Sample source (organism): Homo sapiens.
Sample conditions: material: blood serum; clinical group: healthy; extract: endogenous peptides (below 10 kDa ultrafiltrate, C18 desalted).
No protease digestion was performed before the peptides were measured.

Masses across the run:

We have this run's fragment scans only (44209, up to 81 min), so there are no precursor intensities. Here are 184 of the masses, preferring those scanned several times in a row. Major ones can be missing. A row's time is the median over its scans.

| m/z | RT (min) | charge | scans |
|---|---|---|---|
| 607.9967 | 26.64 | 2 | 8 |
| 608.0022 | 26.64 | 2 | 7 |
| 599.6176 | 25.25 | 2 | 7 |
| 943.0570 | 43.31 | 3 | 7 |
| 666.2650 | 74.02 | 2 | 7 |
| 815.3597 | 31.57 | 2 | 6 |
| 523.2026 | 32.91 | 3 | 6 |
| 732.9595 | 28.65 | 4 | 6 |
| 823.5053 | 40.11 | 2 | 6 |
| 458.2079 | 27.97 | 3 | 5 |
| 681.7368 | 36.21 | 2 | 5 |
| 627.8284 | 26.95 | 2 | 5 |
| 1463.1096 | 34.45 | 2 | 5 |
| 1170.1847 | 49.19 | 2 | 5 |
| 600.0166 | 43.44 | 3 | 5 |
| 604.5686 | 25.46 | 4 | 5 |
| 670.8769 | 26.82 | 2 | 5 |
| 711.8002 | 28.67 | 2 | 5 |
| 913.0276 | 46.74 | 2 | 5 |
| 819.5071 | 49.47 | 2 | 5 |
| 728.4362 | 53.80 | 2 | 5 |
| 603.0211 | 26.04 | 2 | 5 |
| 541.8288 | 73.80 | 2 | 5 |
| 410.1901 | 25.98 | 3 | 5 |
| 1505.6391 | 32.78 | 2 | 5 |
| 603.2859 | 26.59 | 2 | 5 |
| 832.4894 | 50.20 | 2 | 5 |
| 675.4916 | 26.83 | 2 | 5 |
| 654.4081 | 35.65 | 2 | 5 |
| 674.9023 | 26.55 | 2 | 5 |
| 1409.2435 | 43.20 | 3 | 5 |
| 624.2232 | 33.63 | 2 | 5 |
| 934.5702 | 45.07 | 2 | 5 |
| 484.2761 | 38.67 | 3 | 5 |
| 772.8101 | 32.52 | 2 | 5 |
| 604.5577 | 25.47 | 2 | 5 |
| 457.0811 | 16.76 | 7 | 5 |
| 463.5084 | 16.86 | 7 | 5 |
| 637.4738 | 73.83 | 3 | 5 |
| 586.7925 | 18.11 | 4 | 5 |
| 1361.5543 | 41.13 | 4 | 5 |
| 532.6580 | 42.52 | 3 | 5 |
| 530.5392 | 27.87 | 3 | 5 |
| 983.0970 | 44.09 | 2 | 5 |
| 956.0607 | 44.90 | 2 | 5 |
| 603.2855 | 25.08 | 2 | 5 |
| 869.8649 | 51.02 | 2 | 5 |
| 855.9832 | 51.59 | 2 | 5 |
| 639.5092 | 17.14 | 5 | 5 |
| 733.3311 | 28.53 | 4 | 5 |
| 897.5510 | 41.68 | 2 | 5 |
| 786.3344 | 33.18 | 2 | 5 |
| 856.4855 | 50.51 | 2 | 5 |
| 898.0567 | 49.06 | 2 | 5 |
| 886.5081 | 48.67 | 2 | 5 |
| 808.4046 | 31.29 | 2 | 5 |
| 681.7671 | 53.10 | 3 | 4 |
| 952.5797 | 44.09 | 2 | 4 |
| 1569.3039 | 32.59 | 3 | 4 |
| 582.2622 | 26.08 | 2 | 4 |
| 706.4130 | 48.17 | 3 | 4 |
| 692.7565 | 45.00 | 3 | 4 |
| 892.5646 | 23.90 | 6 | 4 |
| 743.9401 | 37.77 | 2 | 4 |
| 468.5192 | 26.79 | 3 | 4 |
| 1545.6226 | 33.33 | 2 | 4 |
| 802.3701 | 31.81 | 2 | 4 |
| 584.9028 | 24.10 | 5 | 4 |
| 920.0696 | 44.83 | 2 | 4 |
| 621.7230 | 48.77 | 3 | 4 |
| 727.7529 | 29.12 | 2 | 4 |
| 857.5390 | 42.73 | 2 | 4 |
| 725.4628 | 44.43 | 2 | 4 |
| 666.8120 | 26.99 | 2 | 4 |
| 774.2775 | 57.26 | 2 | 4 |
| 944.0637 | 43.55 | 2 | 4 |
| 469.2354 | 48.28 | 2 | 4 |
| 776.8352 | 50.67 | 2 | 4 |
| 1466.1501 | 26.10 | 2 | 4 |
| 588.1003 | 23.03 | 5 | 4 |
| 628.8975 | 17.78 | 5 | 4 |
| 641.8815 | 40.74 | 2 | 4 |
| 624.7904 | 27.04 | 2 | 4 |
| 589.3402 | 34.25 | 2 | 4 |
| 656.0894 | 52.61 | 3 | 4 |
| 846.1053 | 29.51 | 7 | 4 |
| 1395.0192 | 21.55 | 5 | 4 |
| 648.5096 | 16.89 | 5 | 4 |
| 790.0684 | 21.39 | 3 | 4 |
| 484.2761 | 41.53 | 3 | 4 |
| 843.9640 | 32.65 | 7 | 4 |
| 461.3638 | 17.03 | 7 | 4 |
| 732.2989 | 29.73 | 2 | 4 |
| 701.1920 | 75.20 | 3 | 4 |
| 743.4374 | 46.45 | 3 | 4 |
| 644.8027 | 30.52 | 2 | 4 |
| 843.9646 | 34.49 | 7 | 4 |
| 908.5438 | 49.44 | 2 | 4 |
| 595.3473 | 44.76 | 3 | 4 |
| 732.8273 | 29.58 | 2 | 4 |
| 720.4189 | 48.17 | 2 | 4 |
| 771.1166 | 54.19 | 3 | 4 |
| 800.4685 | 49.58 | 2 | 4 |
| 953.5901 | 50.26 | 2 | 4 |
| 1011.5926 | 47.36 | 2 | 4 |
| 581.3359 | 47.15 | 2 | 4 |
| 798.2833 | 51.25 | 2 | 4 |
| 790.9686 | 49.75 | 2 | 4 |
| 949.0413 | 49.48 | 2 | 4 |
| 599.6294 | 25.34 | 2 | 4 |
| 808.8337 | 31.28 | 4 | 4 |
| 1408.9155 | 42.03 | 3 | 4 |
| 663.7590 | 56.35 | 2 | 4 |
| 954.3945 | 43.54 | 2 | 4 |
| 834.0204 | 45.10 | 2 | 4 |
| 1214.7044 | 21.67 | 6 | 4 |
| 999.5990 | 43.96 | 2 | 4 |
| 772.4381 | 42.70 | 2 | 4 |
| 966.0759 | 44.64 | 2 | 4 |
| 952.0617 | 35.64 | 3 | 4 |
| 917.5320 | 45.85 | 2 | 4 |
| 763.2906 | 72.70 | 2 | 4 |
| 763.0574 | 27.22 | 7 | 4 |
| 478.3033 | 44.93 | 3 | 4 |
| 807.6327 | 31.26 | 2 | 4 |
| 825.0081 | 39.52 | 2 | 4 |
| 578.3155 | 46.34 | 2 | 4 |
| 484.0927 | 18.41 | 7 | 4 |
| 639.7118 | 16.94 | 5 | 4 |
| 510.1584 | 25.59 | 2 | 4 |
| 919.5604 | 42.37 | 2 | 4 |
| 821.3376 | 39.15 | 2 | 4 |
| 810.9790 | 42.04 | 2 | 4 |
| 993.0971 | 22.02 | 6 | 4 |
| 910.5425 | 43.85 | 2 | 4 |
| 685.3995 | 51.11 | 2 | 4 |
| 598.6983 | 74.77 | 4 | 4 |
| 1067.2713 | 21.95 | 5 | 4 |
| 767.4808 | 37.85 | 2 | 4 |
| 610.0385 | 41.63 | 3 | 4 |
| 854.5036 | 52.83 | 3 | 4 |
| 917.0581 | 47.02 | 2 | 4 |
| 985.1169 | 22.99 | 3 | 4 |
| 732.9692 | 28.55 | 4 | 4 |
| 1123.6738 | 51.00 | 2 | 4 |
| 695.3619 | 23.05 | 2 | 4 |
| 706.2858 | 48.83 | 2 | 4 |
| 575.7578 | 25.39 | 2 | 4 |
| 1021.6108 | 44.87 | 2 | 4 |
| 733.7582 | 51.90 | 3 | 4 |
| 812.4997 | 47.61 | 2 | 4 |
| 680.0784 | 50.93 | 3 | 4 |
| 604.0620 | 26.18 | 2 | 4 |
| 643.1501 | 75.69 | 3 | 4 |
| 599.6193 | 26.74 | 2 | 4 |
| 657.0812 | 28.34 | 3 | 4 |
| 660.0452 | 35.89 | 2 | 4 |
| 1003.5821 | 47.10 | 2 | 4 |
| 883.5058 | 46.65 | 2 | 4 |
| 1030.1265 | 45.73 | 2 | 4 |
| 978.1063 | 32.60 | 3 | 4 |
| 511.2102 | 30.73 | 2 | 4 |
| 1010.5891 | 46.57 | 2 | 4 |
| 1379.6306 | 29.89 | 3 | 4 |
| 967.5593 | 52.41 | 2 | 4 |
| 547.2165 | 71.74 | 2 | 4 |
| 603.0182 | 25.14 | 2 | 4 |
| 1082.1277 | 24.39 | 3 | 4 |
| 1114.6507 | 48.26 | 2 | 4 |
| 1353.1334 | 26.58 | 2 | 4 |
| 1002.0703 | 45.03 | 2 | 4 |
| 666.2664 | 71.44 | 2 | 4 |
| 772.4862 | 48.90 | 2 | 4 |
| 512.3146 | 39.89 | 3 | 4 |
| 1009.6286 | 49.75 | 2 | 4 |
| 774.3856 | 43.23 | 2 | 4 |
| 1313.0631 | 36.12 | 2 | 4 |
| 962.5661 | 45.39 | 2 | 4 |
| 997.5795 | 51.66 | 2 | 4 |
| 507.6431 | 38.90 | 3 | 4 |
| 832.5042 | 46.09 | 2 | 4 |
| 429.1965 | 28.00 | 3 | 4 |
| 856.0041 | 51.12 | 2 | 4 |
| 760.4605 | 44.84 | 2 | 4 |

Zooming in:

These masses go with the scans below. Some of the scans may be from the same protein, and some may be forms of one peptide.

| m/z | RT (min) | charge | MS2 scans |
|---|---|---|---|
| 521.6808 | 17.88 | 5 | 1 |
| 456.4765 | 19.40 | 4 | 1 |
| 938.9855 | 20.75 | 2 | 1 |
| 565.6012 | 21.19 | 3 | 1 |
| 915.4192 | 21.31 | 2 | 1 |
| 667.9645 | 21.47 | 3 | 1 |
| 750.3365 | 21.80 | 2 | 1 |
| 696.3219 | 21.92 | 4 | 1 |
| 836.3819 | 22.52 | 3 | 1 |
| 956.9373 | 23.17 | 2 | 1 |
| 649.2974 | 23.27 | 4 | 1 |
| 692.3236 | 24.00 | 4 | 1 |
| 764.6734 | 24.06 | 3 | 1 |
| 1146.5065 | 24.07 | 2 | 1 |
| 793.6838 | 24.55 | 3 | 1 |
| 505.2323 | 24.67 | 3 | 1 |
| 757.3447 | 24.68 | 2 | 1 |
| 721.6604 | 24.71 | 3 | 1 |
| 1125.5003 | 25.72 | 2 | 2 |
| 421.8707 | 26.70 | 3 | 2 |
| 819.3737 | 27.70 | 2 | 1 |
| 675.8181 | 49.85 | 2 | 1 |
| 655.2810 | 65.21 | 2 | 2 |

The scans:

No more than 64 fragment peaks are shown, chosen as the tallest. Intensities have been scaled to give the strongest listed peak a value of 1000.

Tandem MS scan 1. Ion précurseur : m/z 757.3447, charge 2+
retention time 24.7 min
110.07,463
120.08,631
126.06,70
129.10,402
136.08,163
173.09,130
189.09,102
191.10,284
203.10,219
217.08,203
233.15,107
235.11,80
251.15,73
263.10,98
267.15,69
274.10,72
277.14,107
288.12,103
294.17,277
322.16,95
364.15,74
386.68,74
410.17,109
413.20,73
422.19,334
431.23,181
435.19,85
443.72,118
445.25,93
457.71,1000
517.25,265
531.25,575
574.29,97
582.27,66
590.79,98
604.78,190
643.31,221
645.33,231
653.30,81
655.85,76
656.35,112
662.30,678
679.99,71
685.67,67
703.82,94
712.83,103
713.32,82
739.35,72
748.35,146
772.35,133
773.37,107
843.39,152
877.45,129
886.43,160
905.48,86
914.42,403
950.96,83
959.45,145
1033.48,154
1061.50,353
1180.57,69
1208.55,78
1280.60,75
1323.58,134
Best candidate: HRHPDEAAFFDTA
Confidence: 99%
From: Fibrinogen alpha chain (FGA, P02671)
Marked peaks: Imm-H (110.07); Imm-F (120.08); y2-H2O (173.09); DT-CO internal (189.09); y2 (191.10); DT internal (217.08); FD internal (263.10); b2-NH3 (277.14); y3-H2O (288.12); b2 (294.17); FDT internal (364.15); b6^2 (386.68); FFD internal (410.17); b7-H2O^2 (413.20); b7^2 (422.19); b3 (431.23); y4-H2O (435.19); b8^2 (457.71); b9^2 (531.25); b10^2 (604.78); b5 (643.31); y6-H2O (653.30); b11^2 (662.30); b12-H2O^2 (703.82); b12^2 (712.83); b6 (772.35); b7 (843.39); a8 (886.43); b8 (914.42); b9 (1061.50); b10 (1208.55); b11 (1323.58)

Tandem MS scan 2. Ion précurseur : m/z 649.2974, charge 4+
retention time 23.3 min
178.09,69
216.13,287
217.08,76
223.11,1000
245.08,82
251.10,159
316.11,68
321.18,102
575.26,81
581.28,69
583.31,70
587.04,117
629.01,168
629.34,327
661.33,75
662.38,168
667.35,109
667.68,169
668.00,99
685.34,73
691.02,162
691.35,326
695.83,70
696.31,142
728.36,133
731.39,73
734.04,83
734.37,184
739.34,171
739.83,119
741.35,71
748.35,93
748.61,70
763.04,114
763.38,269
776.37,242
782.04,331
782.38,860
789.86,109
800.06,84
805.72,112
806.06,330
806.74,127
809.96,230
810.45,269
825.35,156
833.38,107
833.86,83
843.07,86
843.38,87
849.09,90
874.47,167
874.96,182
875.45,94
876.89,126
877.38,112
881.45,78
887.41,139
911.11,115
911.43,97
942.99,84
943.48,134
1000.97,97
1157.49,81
Best candidate: SYSKQFTSSTSYNRGDSTFESKS
Confidence: 90%
From: Fibrinogen alpha chain (FGA, P02671)
Marked peaks: y2-H2O (216.13); a2 (223.11); b2 (251.10); y3 (321.18); y12^2 (695.83); y13^2 (739.34); b6 (741.35); y21^3 (782.04); y21^3 M+1 (782.38); y14^2 (789.86); y15^2 (833.38); y16^2 (876.89); b8-H2O (911.43)

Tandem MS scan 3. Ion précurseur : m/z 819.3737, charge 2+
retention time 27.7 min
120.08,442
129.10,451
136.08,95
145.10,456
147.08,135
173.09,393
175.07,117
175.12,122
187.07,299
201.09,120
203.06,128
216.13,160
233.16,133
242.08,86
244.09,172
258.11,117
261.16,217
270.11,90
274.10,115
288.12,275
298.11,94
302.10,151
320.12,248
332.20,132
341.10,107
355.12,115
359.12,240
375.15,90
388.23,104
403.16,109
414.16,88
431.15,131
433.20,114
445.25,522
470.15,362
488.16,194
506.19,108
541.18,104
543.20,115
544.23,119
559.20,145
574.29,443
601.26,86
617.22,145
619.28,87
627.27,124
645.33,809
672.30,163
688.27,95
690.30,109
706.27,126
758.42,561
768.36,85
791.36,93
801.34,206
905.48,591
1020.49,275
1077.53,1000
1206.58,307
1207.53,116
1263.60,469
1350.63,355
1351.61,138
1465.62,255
Best candidate: TADSGEGDFLAEGGGVR
Confidence: 99%
From: Fibrinogen alpha chain (FGA, P02671)
Marked peaks: Imm-F (120.08); a2 (145.10); b2 (173.09); DS-CO internal (175.07); y1 (175.12); AD internal (187.07); AE internal (201.09); DS internal (203.06); FL-CO internal (233.16); GEG internal (244.09); AEG internal (258.11); FL internal (261.16); b3-H2O (270.11); ADS internal (274.10); b3 (288.12); EGD internal (302.10); GDF internal (320.12); FLA internal (332.20); GEGD internal (359.12); b4 (375.15); y4 (388.23); b5-H2O (414.16); y5 (445.25); b6-H2O (543.20); y6 (574.29); y7 (645.33); y8 (758.42); y9 (905.48); y10 (1020.49); y11 (1077.53); y12 (1206.58); y13 (1263.60); y14 (1350.63)

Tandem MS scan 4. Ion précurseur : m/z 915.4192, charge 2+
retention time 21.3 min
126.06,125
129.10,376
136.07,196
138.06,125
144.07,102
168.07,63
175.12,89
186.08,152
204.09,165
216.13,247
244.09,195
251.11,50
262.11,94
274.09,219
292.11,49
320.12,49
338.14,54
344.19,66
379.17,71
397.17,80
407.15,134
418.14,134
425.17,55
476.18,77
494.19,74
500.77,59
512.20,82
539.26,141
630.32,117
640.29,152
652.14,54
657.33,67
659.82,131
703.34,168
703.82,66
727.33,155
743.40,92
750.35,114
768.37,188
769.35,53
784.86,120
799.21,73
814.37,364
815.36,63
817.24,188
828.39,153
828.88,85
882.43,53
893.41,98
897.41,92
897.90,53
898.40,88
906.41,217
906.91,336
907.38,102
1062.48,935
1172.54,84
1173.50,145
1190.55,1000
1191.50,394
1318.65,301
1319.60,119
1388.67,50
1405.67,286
Best candidate: SSSYSKQFTSSTSYNR
Confidence: 99%
From: Fibrinogen alpha chain (FGA, P02671)
Marked peaks: Imm-Y (136.07); y1 (175.12); SK internal (216.13); b3-H2O (244.09); b3 (262.11); SSY-H2O internal (320.12); SSY internal (338.14); SKQ internal (344.19); a4 (397.17); b4-H2O (407.15); b4 (425.17); b5-H2O (494.19); b5 (512.20); y4 (539.26); b6 (640.29); y11^2 (659.82); y12^2 (703.34); y6 (727.33); b7-H2O (750.35); b7 (768.37); y13^2 (784.86); y7 (814.37); y14^2 (828.39); b8-H2O (897.41); b8-NH3 (898.40); p-H2O^2 (906.41); p-NH3^2 (906.91); y9 (1062.48); b11-H2O (1172.54); b11-NH3 (1173.50); b11 (1190.55); y11 (1318.65); y12 (1405.67)

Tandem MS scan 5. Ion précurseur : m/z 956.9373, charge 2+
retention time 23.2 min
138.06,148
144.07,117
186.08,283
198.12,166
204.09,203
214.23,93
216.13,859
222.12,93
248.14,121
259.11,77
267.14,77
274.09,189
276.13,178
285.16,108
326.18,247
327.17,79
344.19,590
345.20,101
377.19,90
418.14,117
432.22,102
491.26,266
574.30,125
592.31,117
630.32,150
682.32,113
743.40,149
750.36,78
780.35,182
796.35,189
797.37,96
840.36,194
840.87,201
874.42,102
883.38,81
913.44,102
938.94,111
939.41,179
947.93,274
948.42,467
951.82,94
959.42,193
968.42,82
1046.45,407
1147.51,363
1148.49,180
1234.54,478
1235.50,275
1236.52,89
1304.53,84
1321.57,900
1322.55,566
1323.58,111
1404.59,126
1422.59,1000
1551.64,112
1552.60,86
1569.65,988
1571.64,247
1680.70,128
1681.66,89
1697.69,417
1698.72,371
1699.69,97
Best candidate: SKQFTSSTSYNRGDSTF
Confidence: 99%
From: Fibrinogen alpha chain (FGA, P02671)
Marked peaks: b2-H2O (198.12); b2 (216.13); QF-CO internal (248.14); QF internal (276.13); b3-H2O (326.18); b3-NH3 (327.17); b3 (344.19); b4 (491.26); b5-H2O (574.30); b5 (592.31); y6 (682.32); b14^2 (780.35); y7 (796.35); y15-H2O^2 (840.36); y15-NH3^2 (840.87); p-H2O^2 (947.93); p-NH3^2 (948.42); y8 (959.42); y9 (1046.45); y10 (1147.51); y11 (1234.54); y12-NH3 (1304.53); y12 (1321.57); y13-H2O (1404.59); y13 (1422.59); y14-H2O (1551.64); y14 (1569.65); y15-NH3 (1680.70)

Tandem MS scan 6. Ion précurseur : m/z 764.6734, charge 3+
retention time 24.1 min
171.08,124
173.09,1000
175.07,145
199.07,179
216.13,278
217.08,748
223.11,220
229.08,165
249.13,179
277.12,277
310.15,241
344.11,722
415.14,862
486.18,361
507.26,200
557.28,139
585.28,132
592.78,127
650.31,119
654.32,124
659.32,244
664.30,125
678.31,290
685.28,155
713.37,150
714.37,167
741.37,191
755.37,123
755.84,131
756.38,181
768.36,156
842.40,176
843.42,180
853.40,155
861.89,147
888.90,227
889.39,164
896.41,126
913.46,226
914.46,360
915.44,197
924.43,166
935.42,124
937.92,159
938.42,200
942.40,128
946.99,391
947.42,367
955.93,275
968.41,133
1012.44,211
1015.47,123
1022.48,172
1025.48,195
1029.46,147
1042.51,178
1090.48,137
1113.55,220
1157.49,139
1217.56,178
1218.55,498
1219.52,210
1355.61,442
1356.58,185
Best candidate: YSKQFTSSTSYNRGDSTFES
Confidence: 90%
From: Fibrinogen alpha chain (FGA, P02671)
Marked peaks: y2-H2O (217.08); a2 (223.11); b4 (507.26); b5 (654.32); y6 (685.28); b6 (755.37); b7 (842.40); b15^2 (861.89); b16-H2O^2 (896.41); b17-NH3^2 (947.42); b17^2 (955.93); y9 (1012.44); b18^2 (1029.46); y10-H2O (1157.49)

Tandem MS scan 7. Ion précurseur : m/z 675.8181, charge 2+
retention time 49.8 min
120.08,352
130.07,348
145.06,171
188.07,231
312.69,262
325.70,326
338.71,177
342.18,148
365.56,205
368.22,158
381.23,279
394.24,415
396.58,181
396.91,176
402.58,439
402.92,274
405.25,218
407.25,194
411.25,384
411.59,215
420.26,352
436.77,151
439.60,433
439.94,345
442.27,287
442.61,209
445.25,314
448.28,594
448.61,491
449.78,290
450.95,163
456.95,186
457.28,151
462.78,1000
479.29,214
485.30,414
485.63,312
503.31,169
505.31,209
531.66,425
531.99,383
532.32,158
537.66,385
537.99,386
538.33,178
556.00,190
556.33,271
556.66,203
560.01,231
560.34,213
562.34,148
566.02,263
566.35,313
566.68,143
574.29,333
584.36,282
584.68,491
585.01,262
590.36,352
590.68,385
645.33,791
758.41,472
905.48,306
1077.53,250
Compared with scan 3, this peptide measures about 287.11 Da lighter. Shared peaks include that scan's y5, y6, y7, y8, y9 and y11.
Best candidate: SGEGDFLAEGGGVR
Confidence: 99%
From: Fibrinogen alpha chain (FGA, P02671)
Marked peaks: Imm-F (120.08); b2 (145.06); y5 (445.25); y6 (574.29); y7 (645.33); y8 (758.41); y9 (905.48); y11 (1077.53)

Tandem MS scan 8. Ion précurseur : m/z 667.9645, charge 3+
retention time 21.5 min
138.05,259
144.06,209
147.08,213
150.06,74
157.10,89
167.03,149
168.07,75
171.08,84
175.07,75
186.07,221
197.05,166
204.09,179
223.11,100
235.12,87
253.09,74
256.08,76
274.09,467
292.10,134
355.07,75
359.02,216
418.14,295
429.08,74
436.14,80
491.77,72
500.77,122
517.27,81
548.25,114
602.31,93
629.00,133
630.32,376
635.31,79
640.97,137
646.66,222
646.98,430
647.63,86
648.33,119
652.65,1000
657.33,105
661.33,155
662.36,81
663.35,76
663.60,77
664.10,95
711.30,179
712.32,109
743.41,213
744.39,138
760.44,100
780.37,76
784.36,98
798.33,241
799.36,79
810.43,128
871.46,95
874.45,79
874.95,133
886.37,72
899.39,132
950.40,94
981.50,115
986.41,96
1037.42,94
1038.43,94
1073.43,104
Best candidate: SSYSKQFTSSTSYNRGDS
Confidence: 90%
From: Fibrinogen alpha chain (FGA, P02671)
Marked peaks: a2 (147.08); b2 (175.07); y5 (548.25); y6 (711.30); y14-H2O^2 (780.37); y7 (798.33); y8 (899.39); y9 (986.41); y10 (1073.43)

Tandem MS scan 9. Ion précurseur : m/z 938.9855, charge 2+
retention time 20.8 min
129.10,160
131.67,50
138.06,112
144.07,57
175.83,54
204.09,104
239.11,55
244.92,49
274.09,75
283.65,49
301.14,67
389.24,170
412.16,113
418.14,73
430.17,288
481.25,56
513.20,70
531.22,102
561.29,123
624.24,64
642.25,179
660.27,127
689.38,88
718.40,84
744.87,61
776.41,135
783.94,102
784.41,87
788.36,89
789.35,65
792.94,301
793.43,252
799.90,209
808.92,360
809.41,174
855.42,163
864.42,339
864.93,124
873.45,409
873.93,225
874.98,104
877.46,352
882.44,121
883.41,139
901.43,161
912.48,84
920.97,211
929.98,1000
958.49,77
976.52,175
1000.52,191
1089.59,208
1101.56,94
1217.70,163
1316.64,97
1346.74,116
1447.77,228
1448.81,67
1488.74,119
Best candidate: EYHTEKLVTSKGDKEL
Confidence: 99%
From: Fibrinogen alpha chain (FGA, P02671)
Marked peaks: HT internal (239.11); y3 (389.24); b3-H2O (412.16); b3 (430.17); b4-H2O (513.20); b4 (531.22); y5 (561.29); b5-H2O (642.25); b5 (660.27); y6 (689.38); b13^2 (744.87); y7 (776.41); y14-H2O^2 (783.94); y14-NH3^2 (784.41); b6 (788.36); y14^2 (792.94); b14-H2O^2 (799.90); b14^2 (808.92); b15-H2O^2 (864.42); b15-NH3^2 (864.93); b15^2 (873.45); y8 (877.46); b7 (901.43); p-H2O^2 (929.98); y9 (976.52); b8 (1000.52); y10 (1089.59); b9 (1101.56); y11 (1217.70); y12 (1346.74); y13 (1447.77); b13 (1488.74)

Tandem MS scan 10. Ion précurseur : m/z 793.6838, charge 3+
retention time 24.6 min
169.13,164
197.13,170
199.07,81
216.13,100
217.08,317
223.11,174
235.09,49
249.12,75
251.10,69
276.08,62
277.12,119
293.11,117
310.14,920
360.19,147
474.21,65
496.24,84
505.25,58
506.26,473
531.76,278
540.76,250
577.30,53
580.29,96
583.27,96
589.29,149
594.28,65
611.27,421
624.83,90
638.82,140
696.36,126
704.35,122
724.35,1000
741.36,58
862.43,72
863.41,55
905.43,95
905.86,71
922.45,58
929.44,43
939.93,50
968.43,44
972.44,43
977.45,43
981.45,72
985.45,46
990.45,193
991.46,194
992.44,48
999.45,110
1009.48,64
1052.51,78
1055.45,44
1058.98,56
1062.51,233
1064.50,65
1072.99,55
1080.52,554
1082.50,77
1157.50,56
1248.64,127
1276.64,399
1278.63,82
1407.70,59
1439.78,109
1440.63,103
Compared with scan 6, the neutral mass is about 87.03 Da heavier. Shifted by that mass, divided by the ion's charge: that scan's b4 to 594.28 (b5 here), b5 to 741.36 (b6 here), b7 to 929.44 (b8 here), b17^2 to 999.45 (b18^2 here), b18^2 to 1072.99 (b19^2 here).
Best candidate: SYSKQFTSSTSYNRGDSTFES
Confidence: 90%
From: Fibrinogen alpha chain (FGA, P02671)
Marked peaks: y2-H2O (217.08); a2 (223.11); y2 (235.09); b2 (251.10); a3 (310.14); b5 (594.28); b6 (741.36); b8 (929.44); b17-H2O^2 (939.93); b18-H2O^2 (990.45); b18^2 (999.45); b19^2 (1072.99); y10-H2O (1157.50)

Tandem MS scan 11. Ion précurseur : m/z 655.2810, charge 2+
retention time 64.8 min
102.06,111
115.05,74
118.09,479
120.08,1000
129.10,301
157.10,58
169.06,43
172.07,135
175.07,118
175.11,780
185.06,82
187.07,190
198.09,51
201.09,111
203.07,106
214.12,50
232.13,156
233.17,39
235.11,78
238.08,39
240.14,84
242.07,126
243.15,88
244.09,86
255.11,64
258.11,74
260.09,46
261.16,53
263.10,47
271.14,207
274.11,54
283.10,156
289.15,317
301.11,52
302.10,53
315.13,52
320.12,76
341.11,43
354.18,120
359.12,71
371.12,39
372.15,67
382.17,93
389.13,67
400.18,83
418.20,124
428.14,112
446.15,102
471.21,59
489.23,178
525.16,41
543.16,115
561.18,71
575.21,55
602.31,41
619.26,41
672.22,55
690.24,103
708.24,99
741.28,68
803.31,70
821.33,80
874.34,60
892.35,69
Best candidate: DSGEGDFLAEGGGV
Confidence: 99%
From: Fibrinogen alpha chain (FGA, P02671)
Marked peaks: Imm-E (102.06); GG internal (115.05); y1 (118.09); Imm-F (120.08); y2-H2O (157.10); GE-H2O internal (169.06); GGG internal (172.07); a2 (175.07); y2 (175.11); b2-H2O (185.06); GE internal (187.07); AE internal (201.09); b2 (203.07); y3-H2O (214.12); y3 (232.13); FL-CO internal (233.17); DF-CO internal (235.11); b3-H2O (242.07); AEG internal (258.11); b3 (260.09); FL internal (261.16); DF internal (263.10); y4-H2O (271.14); SGE internal (274.11); y4 (289.15); EGGG internal (301.11); EGD internal (302.10); AEGG internal (315.13); GDF internal (320.12); GEGD internal (359.12); b4-H2O (371.12); b4 (389.13); y5-H2O (400.18); y5 (418.20); b5-H2O (428.14); b5 (446.15); y6 (489.23); b6-H2O (543.16); b6 (561.18); y7 (602.31); b7-H2O (690.24); b7 (708.24); b8-H2O (803.31); b8 (821.33); b9-H2O (874.34)

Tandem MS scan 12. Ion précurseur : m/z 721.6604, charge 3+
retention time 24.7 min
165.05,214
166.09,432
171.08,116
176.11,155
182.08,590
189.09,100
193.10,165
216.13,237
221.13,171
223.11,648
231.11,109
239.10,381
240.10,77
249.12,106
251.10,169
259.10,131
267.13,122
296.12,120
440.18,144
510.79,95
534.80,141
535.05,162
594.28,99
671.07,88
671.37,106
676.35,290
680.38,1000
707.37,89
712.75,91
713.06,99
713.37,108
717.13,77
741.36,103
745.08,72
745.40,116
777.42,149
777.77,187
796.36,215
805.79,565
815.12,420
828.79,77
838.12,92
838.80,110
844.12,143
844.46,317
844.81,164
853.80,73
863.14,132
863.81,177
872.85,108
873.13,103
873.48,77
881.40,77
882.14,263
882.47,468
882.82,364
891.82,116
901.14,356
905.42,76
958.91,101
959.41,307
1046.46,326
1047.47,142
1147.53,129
Against scan 10, this peptide measures about 216.07 Da lighter. Shared peaks include that scan's b2, b5 and b6.
Best candidate: SYSKQFTSSTSYNRGDSTF
Confidence: 99%
From: Fibrinogen alpha chain (FGA, P02671)
Marked peaks: y1 (166.09); a2 (223.11); y2-H2O (249.12); b2 (251.10); y2 (267.13); b5 (594.28); b6 (741.36); y7 (796.36); b16^2 (905.42); y8 (959.41); y9 (1046.46)

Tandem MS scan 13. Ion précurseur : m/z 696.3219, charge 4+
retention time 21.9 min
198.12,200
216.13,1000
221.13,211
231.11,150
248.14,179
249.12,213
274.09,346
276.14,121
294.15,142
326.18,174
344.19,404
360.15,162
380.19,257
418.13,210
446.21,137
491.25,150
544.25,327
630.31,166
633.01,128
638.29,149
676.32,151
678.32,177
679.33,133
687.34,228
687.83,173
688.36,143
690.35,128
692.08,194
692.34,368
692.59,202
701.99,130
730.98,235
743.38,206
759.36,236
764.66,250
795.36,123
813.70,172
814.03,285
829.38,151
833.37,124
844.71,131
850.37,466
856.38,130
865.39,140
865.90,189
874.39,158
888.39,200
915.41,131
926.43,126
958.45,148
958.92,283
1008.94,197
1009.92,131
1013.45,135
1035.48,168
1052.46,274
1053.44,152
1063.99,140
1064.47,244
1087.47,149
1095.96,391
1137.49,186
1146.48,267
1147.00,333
Against scan 5, this peptide measures about 869.40 Da heavier. Recurring here: that scan's b2, b3 and b4.
Best candidate: SKQFTSSTSYNRGDSTFESKSYKM[Oxidation]
Confidence: 90%
From: Fibrinogen alpha chain (FGA, P02671)
Marked peaks: b2-H2O (198.12); b2 (216.13); y2-H2O (276.14); y2 (294.15); b3-H2O (326.18); b3 (344.19); y6^2 (380.19); b4 (491.25); y4 (544.25); b6 (679.33); p-NH3^4 (692.08); y18^3 (701.99); y19^3 (730.98); y6 (759.36); y20^3 (764.66); y21^3 (813.70); y21^3 M+1 (814.03); y14^2 (833.37); y22^3 (856.38); b16-H2O^2 (865.39); b16-NH3^2 (865.90); b16^2 (874.39); y7 (888.39); y17^2 (1008.94); y8 (1035.48); y18^2 (1052.46); y19-NH3^2 (1087.47); y19^2 (1095.96); y20-H2O^2 (1137.49); y20^2 (1146.48)

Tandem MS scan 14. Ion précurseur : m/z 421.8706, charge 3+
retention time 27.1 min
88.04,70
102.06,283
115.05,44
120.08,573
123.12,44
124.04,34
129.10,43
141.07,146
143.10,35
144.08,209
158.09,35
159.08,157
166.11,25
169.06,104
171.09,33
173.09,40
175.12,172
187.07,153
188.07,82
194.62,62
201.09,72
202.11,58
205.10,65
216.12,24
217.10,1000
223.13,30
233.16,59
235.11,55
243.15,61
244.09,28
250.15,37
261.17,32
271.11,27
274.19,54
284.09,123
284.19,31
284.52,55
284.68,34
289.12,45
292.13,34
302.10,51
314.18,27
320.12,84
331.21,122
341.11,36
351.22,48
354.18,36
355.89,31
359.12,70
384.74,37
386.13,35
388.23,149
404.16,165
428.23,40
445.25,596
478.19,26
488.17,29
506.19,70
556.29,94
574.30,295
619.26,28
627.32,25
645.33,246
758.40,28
Against scan 7, this peptide measures about 87.03 Da lighter. The peaks in common include scan 7's y5, y6 and y7.
Best candidate: GEGDFLAEGGGVR
Confidence: 99%
From: Fibrinogen alpha chain (FGA, P02671)
Marked peaks: Imm-D (88.04); Imm-E (102.06); GG internal (115.05); Imm-F (120.08); y1-NH3 (158.09); a2 (159.08); y3^2 (166.11); b2-H2O (169.06); AE-CO internal (173.09); y1 (175.12); b2 (187.07); y4^2 (194.62); AE internal (201.09); y5^2 (223.13); b3 (244.09); y2 (274.19); EGD-H2O internal (284.09); EGD internal (302.10); y3-NH3 (314.18); GDF internal (320.12); y3 (331.21); b4-H2O (341.11); b4 (359.12); y4 (388.23); y5-NH3 (428.23); y5 (445.25); a5 (478.19); b5-H2O (488.17); b5 (506.19); y6-H2O (556.29); y6 (574.30); y7-H2O (627.32); y7 (645.33)

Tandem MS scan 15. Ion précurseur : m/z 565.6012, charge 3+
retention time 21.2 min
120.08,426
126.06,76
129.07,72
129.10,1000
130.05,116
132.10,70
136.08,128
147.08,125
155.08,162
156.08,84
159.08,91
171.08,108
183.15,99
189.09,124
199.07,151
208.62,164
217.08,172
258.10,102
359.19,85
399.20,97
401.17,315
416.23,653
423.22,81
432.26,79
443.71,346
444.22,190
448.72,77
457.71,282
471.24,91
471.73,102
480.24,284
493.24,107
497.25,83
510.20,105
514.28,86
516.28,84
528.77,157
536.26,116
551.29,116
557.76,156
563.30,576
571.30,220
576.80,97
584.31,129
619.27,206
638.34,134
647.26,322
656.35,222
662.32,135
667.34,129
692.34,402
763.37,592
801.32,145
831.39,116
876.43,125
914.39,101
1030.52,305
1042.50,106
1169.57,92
Best candidate: ESSSHHPGIAEFPSRG
Confidence: 90%
From: Fibrinogen alpha chain (FGA, P02671)
Marked peaks: Imm-F (120.08); PG internal (155.08); a2 (189.09); b2-H2O (199.07); y4^2 (208.62); b2 (217.08); y4-NH3 (399.20); b8-H2O^2 (401.17); y4 (416.23); b9-H2O^2 (457.71); b10-H2O^2 (493.24); b5-H2O (510.20); b11-H2O^2 (557.76); y5 (563.30); y11^2 (584.31); b6-H2O (647.26); y6 (692.34); y7 (763.37); b8-H2O (801.32); y10 (1030.52)

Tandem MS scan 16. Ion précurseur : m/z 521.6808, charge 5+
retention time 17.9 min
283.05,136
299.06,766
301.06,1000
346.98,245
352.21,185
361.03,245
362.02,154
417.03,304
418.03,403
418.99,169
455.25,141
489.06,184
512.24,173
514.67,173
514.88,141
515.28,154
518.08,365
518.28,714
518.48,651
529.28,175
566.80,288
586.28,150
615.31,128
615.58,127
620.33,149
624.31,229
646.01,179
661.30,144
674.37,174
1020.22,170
Best candidate: REYHTEKLVTSKGDKELRTGKE
Confidence: 60%
Alternatives: another sequence or form, 40%
From: Fibrinogen alpha chain (FGA, P02671), if the peptide is right
Marked peaks: y6^2 (352.21); p-H2O^5 (518.08); p-NH3^5 (518.28); p-NH3^5 M+1 (518.48); b8^2 (529.28); y10^2 (566.80); b4 (586.28); b10-H2O^2 (620.33); y12^2 (674.37)

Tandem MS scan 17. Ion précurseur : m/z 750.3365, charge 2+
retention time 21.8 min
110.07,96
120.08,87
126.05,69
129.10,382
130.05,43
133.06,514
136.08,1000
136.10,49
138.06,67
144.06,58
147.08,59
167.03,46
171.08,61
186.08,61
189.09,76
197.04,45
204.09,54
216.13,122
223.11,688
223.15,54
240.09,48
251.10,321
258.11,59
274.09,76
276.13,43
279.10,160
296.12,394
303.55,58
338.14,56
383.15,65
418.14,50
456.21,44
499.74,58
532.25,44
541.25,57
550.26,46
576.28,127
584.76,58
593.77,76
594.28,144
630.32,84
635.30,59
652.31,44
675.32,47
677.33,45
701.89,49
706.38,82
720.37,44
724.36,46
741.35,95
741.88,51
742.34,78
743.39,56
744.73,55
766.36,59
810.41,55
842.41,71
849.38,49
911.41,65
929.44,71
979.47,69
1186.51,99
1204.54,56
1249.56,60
Against scan 12, the neutral mass is about 663.30 Da lighter. Recurring here: scan 12's b2, b5 and b6. Moved by the same mass: scan 12's y7 to 133.06 (y1 here), y9 to 383.15 (y3 here).
Best candidate: SYSKQFTSSTSYN
Confidence: 99%
From: Fibrinogen alpha chain (FGA, P02671)
Marked peaks: Imm-F (120.08); y1 (133.06); Imm-Y (136.08); TS-H2O internal (171.08); TS internal (189.09); SK internal (216.13); a2 (223.11); b2 (251.10); QF internal (276.13); y2-NH3 (279.10); y2 (296.12); b3 (338.14); y3 (383.15); b8-H2O^2 (456.21); b9-H2O^2 (499.74); b10-H2O^2 (550.26); b5-H2O (576.28); b11-H2O^2 (593.77); b5 (594.28); b12-H2O^2 (675.32); b6 (741.35); b7 (842.41); b8-H2O (911.41); b8 (929.44); b11-H2O (1186.51); b11 (1204.54); y11 (1249.56)

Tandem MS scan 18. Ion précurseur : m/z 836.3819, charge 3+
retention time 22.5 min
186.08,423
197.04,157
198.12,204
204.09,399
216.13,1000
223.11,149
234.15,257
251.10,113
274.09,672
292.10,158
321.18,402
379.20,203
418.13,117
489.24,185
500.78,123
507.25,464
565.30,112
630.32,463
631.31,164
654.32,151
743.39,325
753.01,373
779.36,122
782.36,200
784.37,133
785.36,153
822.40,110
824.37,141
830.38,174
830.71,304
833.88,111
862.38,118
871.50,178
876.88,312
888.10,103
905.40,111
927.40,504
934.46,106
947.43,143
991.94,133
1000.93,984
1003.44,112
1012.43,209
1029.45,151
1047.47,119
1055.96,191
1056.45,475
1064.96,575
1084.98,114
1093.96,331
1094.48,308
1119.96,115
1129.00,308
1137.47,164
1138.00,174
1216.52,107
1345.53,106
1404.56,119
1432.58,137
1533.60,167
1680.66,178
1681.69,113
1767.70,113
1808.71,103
Compared with scan 2, this peptide measures about 87.04 Da lighter. The peaks in common include that scan's y3 and y16^2. Shifted by that mass, divided by the ion's charge: scan 2's b6 to 654.32 (b5 here), y21^3 to 753.01 (y20^3 here).
Best candidate: YSKQFTSSTSYNRGDSTFESKS
Confidence: 90%
From: Fibrinogen alpha chain (FGA, P02671)
Marked peaks: y2-H2O (216.13); a2 (223.11); y2 (234.15); b2 (251.10); y3 (321.18); b3 (379.20); b4-H2O (489.24); b4 (507.25); b5 (654.32); y20^3 (753.01); y7 (785.36); y15-H2O^2 (824.37); p-H2O^3 (830.38); p-NH3^3 (830.71); y16^2 (876.88); b16^2 (905.40); y17^2 (927.40); b17-NH3^2 (947.43); y18-H2O^2 (991.94); y18^2 (1000.93); b18^2 (1029.45); y19-H2O^2 (1055.96); y19-NH3^2 (1056.45); y19^2 (1064.96); b19-H2O^2 (1084.98); b19^2 (1093.96); y20^2 (1129.00)

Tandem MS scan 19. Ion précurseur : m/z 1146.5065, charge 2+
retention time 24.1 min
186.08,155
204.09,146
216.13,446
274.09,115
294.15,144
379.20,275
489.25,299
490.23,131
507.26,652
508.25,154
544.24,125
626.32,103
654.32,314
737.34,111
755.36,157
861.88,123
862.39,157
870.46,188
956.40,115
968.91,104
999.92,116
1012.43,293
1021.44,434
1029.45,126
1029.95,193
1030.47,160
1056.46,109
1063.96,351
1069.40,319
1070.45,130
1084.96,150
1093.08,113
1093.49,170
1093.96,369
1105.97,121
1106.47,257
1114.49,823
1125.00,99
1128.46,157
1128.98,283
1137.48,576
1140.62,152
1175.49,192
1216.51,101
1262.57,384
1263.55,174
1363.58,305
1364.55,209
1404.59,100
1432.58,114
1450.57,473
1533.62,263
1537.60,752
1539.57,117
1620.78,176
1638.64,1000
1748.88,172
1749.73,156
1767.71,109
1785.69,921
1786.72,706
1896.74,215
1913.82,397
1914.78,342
The same neutral mass as scan 6, in a different charge state and at about the same time. Shared peaks include scan 6's b4, b5, b6, b15^2, b18^2 and y9.
Best candidate: YSKQFTSSTSYNRGDSTFES
Confidence: 99%
From: Fibrinogen alpha chain (FGA, P02671)
Marked peaks: b3 (379.20); b4-H2O (489.25); b4-NH3 (490.23); b4 (507.26); b5 (654.32); b6 (755.36); b15^2 (861.88); b15^2 M+1 (862.39); y9 (1012.43); y18^2 (1021.44); b18^2 (1029.45); b18^2 M+1 (1029.95); b9 (1030.47); y19-NH3^2 (1056.46); b19-H2O^2 (1084.96); b19^2 (1093.96); p-H2O^2 (1137.48); y10 (1175.49); b11-H2O (1262.57); b11-NH3 (1263.55); y12 (1363.58); y13-H2O (1432.58); y14 (1537.60); y16-H2O (1767.71); y17-NH3 (1896.74); y17 (1913.82)

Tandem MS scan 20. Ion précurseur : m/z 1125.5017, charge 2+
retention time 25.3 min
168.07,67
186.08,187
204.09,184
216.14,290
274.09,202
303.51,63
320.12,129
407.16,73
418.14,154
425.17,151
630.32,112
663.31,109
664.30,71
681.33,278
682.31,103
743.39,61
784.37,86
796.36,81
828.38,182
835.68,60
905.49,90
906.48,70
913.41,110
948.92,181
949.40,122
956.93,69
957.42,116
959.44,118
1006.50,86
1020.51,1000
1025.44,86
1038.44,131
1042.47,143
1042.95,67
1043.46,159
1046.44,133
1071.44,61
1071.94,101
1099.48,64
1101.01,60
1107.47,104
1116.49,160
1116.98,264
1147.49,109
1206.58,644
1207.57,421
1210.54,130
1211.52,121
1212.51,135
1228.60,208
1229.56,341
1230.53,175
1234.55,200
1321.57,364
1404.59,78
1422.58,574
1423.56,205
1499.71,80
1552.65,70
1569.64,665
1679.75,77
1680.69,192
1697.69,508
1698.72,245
Compared with scan 12, the neutral mass is about 87.03 Da heavier. The peaks in common include scan 12's y7 and y9. Moved by the same mass, divided by the ion's charge: that scan's b5 to 681.33 (b6 here), b6 to 828.38 (b7 here), b16^2 to 948.92 (b17^2 here).
Best candidate: SSYSKQFTSSTSYNRGDSTF
Confidence: 99%
From: Fibrinogen alpha chain (FGA, P02671)
Marked peaks: b3-H2O (320.12); b4-H2O (407.16); b4 (425.17); b6-H2O (663.31); b6-NH3 (664.30); b6 (681.33); y6 (682.31); y7 (796.36); b7 (828.38); y16^2 (913.41); b17^2 (948.92); y17^2 (956.93); y8 (959.44); b19^2 (1042.95); b19^2 M+1 (1043.46); y9 (1046.44); p-H2O^2 (1116.49); p-NH3^2 (1116.98); y10 (1147.49); y11 (1234.55); y12 (1321.57); y13-H2O (1404.59); y14-NH3 (1552.65); y15-H2O (1679.75); y15-NH3 (1680.69)

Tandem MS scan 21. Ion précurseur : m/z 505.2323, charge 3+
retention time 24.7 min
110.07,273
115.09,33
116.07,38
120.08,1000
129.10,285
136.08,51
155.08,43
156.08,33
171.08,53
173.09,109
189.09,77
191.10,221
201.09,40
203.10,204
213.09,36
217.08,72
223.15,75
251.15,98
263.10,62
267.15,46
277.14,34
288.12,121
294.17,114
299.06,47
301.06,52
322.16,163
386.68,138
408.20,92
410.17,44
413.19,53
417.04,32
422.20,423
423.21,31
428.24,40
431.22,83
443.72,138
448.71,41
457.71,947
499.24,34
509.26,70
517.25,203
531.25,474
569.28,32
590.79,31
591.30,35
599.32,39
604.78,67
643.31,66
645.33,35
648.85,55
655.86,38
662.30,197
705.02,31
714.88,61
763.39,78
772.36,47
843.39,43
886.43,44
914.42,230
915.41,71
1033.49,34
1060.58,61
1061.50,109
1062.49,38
The same neutral mass as scan 1, at another charge and at about the same time. The peaks in common include scan 1's b7^2, b8, b8^2, b9, b9^2, b10^2, b11^2 and y2.
Best candidate: HRHPDEAAFFDTA
Confidence: 99%
From: Fibrinogen alpha chain (FGA, P02671)
Marked peaks: Imm-H (110.07); Imm-F (120.08); y2-H2O (173.09); DT-CO internal (189.09); y2 (191.10); EA internal (201.09); DT internal (217.08); FD internal (263.10); b2-NH3 (277.14); y3-H2O (288.12); b2 (294.17); b5^2 (322.16); b6^2 (386.68); FFD internal (410.17); b7-H2O^2 (413.19); b7^2 (422.20); b3 (431.22); b8-H2O^2 (448.71); b8^2 (457.71); b9^2 (531.25); b10^2 (604.78); b5 (643.31); b11^2 (662.30); b7 (843.39); a8 (886.43); b8 (914.42); a9 (1033.49); b9 (1061.50)

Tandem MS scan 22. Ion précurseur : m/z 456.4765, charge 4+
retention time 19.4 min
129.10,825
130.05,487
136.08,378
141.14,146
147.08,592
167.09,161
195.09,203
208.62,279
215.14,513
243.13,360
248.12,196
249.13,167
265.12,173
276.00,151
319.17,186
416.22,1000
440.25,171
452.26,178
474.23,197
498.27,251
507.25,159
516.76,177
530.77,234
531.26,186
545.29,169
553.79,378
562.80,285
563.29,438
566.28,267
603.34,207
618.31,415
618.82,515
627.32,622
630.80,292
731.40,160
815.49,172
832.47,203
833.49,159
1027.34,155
Compared with scan 15, this peptide measures about 128.10 Da heavier. The peaks in common include scan 15's y4, y4^2 and y5.
Best candidate: KESSSHHPGIAEFPSRG
Confidence: 90%
From: Fibrinogen alpha chain (FGA, P02671)
Marked peaks: y4^2 (208.62); y3 (319.17); y4 (416.22); b9^2 (474.23); y10-NH3^2 (507.25); b10^2 (530.77); b15^3 (531.26); y5-H2O (545.29); y5 (563.29); b11^2 (566.28); b12^2 (630.80)

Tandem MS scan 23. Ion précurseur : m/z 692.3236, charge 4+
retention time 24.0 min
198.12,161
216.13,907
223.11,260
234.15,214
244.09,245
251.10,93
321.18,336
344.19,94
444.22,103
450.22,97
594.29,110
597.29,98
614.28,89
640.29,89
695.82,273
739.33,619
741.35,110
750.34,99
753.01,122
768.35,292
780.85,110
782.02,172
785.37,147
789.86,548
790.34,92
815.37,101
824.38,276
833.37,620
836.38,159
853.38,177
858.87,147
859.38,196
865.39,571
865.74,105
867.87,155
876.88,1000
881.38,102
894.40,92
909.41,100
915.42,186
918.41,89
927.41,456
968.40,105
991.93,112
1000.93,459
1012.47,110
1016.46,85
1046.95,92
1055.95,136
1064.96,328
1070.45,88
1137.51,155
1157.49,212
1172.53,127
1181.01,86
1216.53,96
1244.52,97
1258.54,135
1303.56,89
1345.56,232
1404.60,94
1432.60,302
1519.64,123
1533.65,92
Best candidate: SKQFTSSTSYNRGDSTFESKSYKM
Confidence: 60%
Alternatives: another sequence or form, 40%
From: Fibrinogen alpha chain (FGA, P02671), if the peptide is right
Marked peaks: b2-H2O (198.12); b2 (216.13); b3 (344.19); y13^2 (768.35); b15-NH3^2 (815.37); b16-H2O^2 (865.39); b18^2 (1012.47); b19-H2O^2 (1046.95); b19^2 (1055.95)

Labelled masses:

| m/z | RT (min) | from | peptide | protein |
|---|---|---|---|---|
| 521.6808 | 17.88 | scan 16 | REYHTEKLVTSKGDKELRTGKE (uncertain) | FGA, if the peptide is right |
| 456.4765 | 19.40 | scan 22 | KESSSHHPGIAEFPSRG | FGA |
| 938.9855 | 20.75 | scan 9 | EYHTEKLVTSKGDKEL | FGA |
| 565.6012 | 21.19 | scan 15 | ESSSHHPGIAEFPSRG | FGA |
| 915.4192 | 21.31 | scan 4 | SSSYSKQFTSSTSYNR | FGA |
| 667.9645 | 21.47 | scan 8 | SSYSKQFTSSTSYNRGDS | FGA |
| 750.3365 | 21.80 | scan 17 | SYSKQFTSSTSYN | FGA |
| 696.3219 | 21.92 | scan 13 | SKQFTSSTSYNRGDSTFESKSYKM[Oxidation] | FGA |
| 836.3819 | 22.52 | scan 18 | YSKQFTSSTSYNRGDSTFESKS | FGA |
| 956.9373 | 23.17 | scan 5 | SKQFTSSTSYNRGDSTF | FGA |
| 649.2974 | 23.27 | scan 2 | SYSKQFTSSTSYNRGDSTFESKS | FGA |
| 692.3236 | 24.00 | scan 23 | SKQFTSSTSYNRGDSTFESKSYKM (uncertain) | FGA, if the peptide is right |
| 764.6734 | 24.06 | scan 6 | YSKQFTSSTSYNRGDSTFES | FGA |
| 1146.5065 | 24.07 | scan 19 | YSKQFTSSTSYNRGDSTFES | FGA |
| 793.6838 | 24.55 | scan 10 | SYSKQFTSSTSYNRGDSTFES | FGA |
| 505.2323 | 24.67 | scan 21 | HRHPDEAAFFDTA | FGA |
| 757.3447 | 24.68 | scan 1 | HRHPDEAAFFDTA | FGA |
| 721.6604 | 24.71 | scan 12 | SYSKQFTSSTSYNRGDSTF | FGA |
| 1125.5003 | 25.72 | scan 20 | SSYSKQFTSSTSYNRGDSTF | FGA |
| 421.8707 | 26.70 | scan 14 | GEGDFLAEGGGVR | FGA |
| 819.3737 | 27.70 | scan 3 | TADSGEGDFLAEGGGVR | FGA |
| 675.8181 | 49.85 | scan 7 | SGEGDFLAEGGGVR | FGA |
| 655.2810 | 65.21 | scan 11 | DSGEGDFLAEGGGV | FGA |

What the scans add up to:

- Scans 1, 2, 3, 4, 5, 6, 7, 8, 9, 10, 11, 12, 13, 14, 15, 17, 18, 19, 20, 21 and 22: 19 peptides of Fibrinogen alpha chain (FGA, P02671). These scans cover residues 19-35, 427-442, 511-523, 558-574 and 576-603 of its 866 residues. Scans 16 and 23 may belong here too.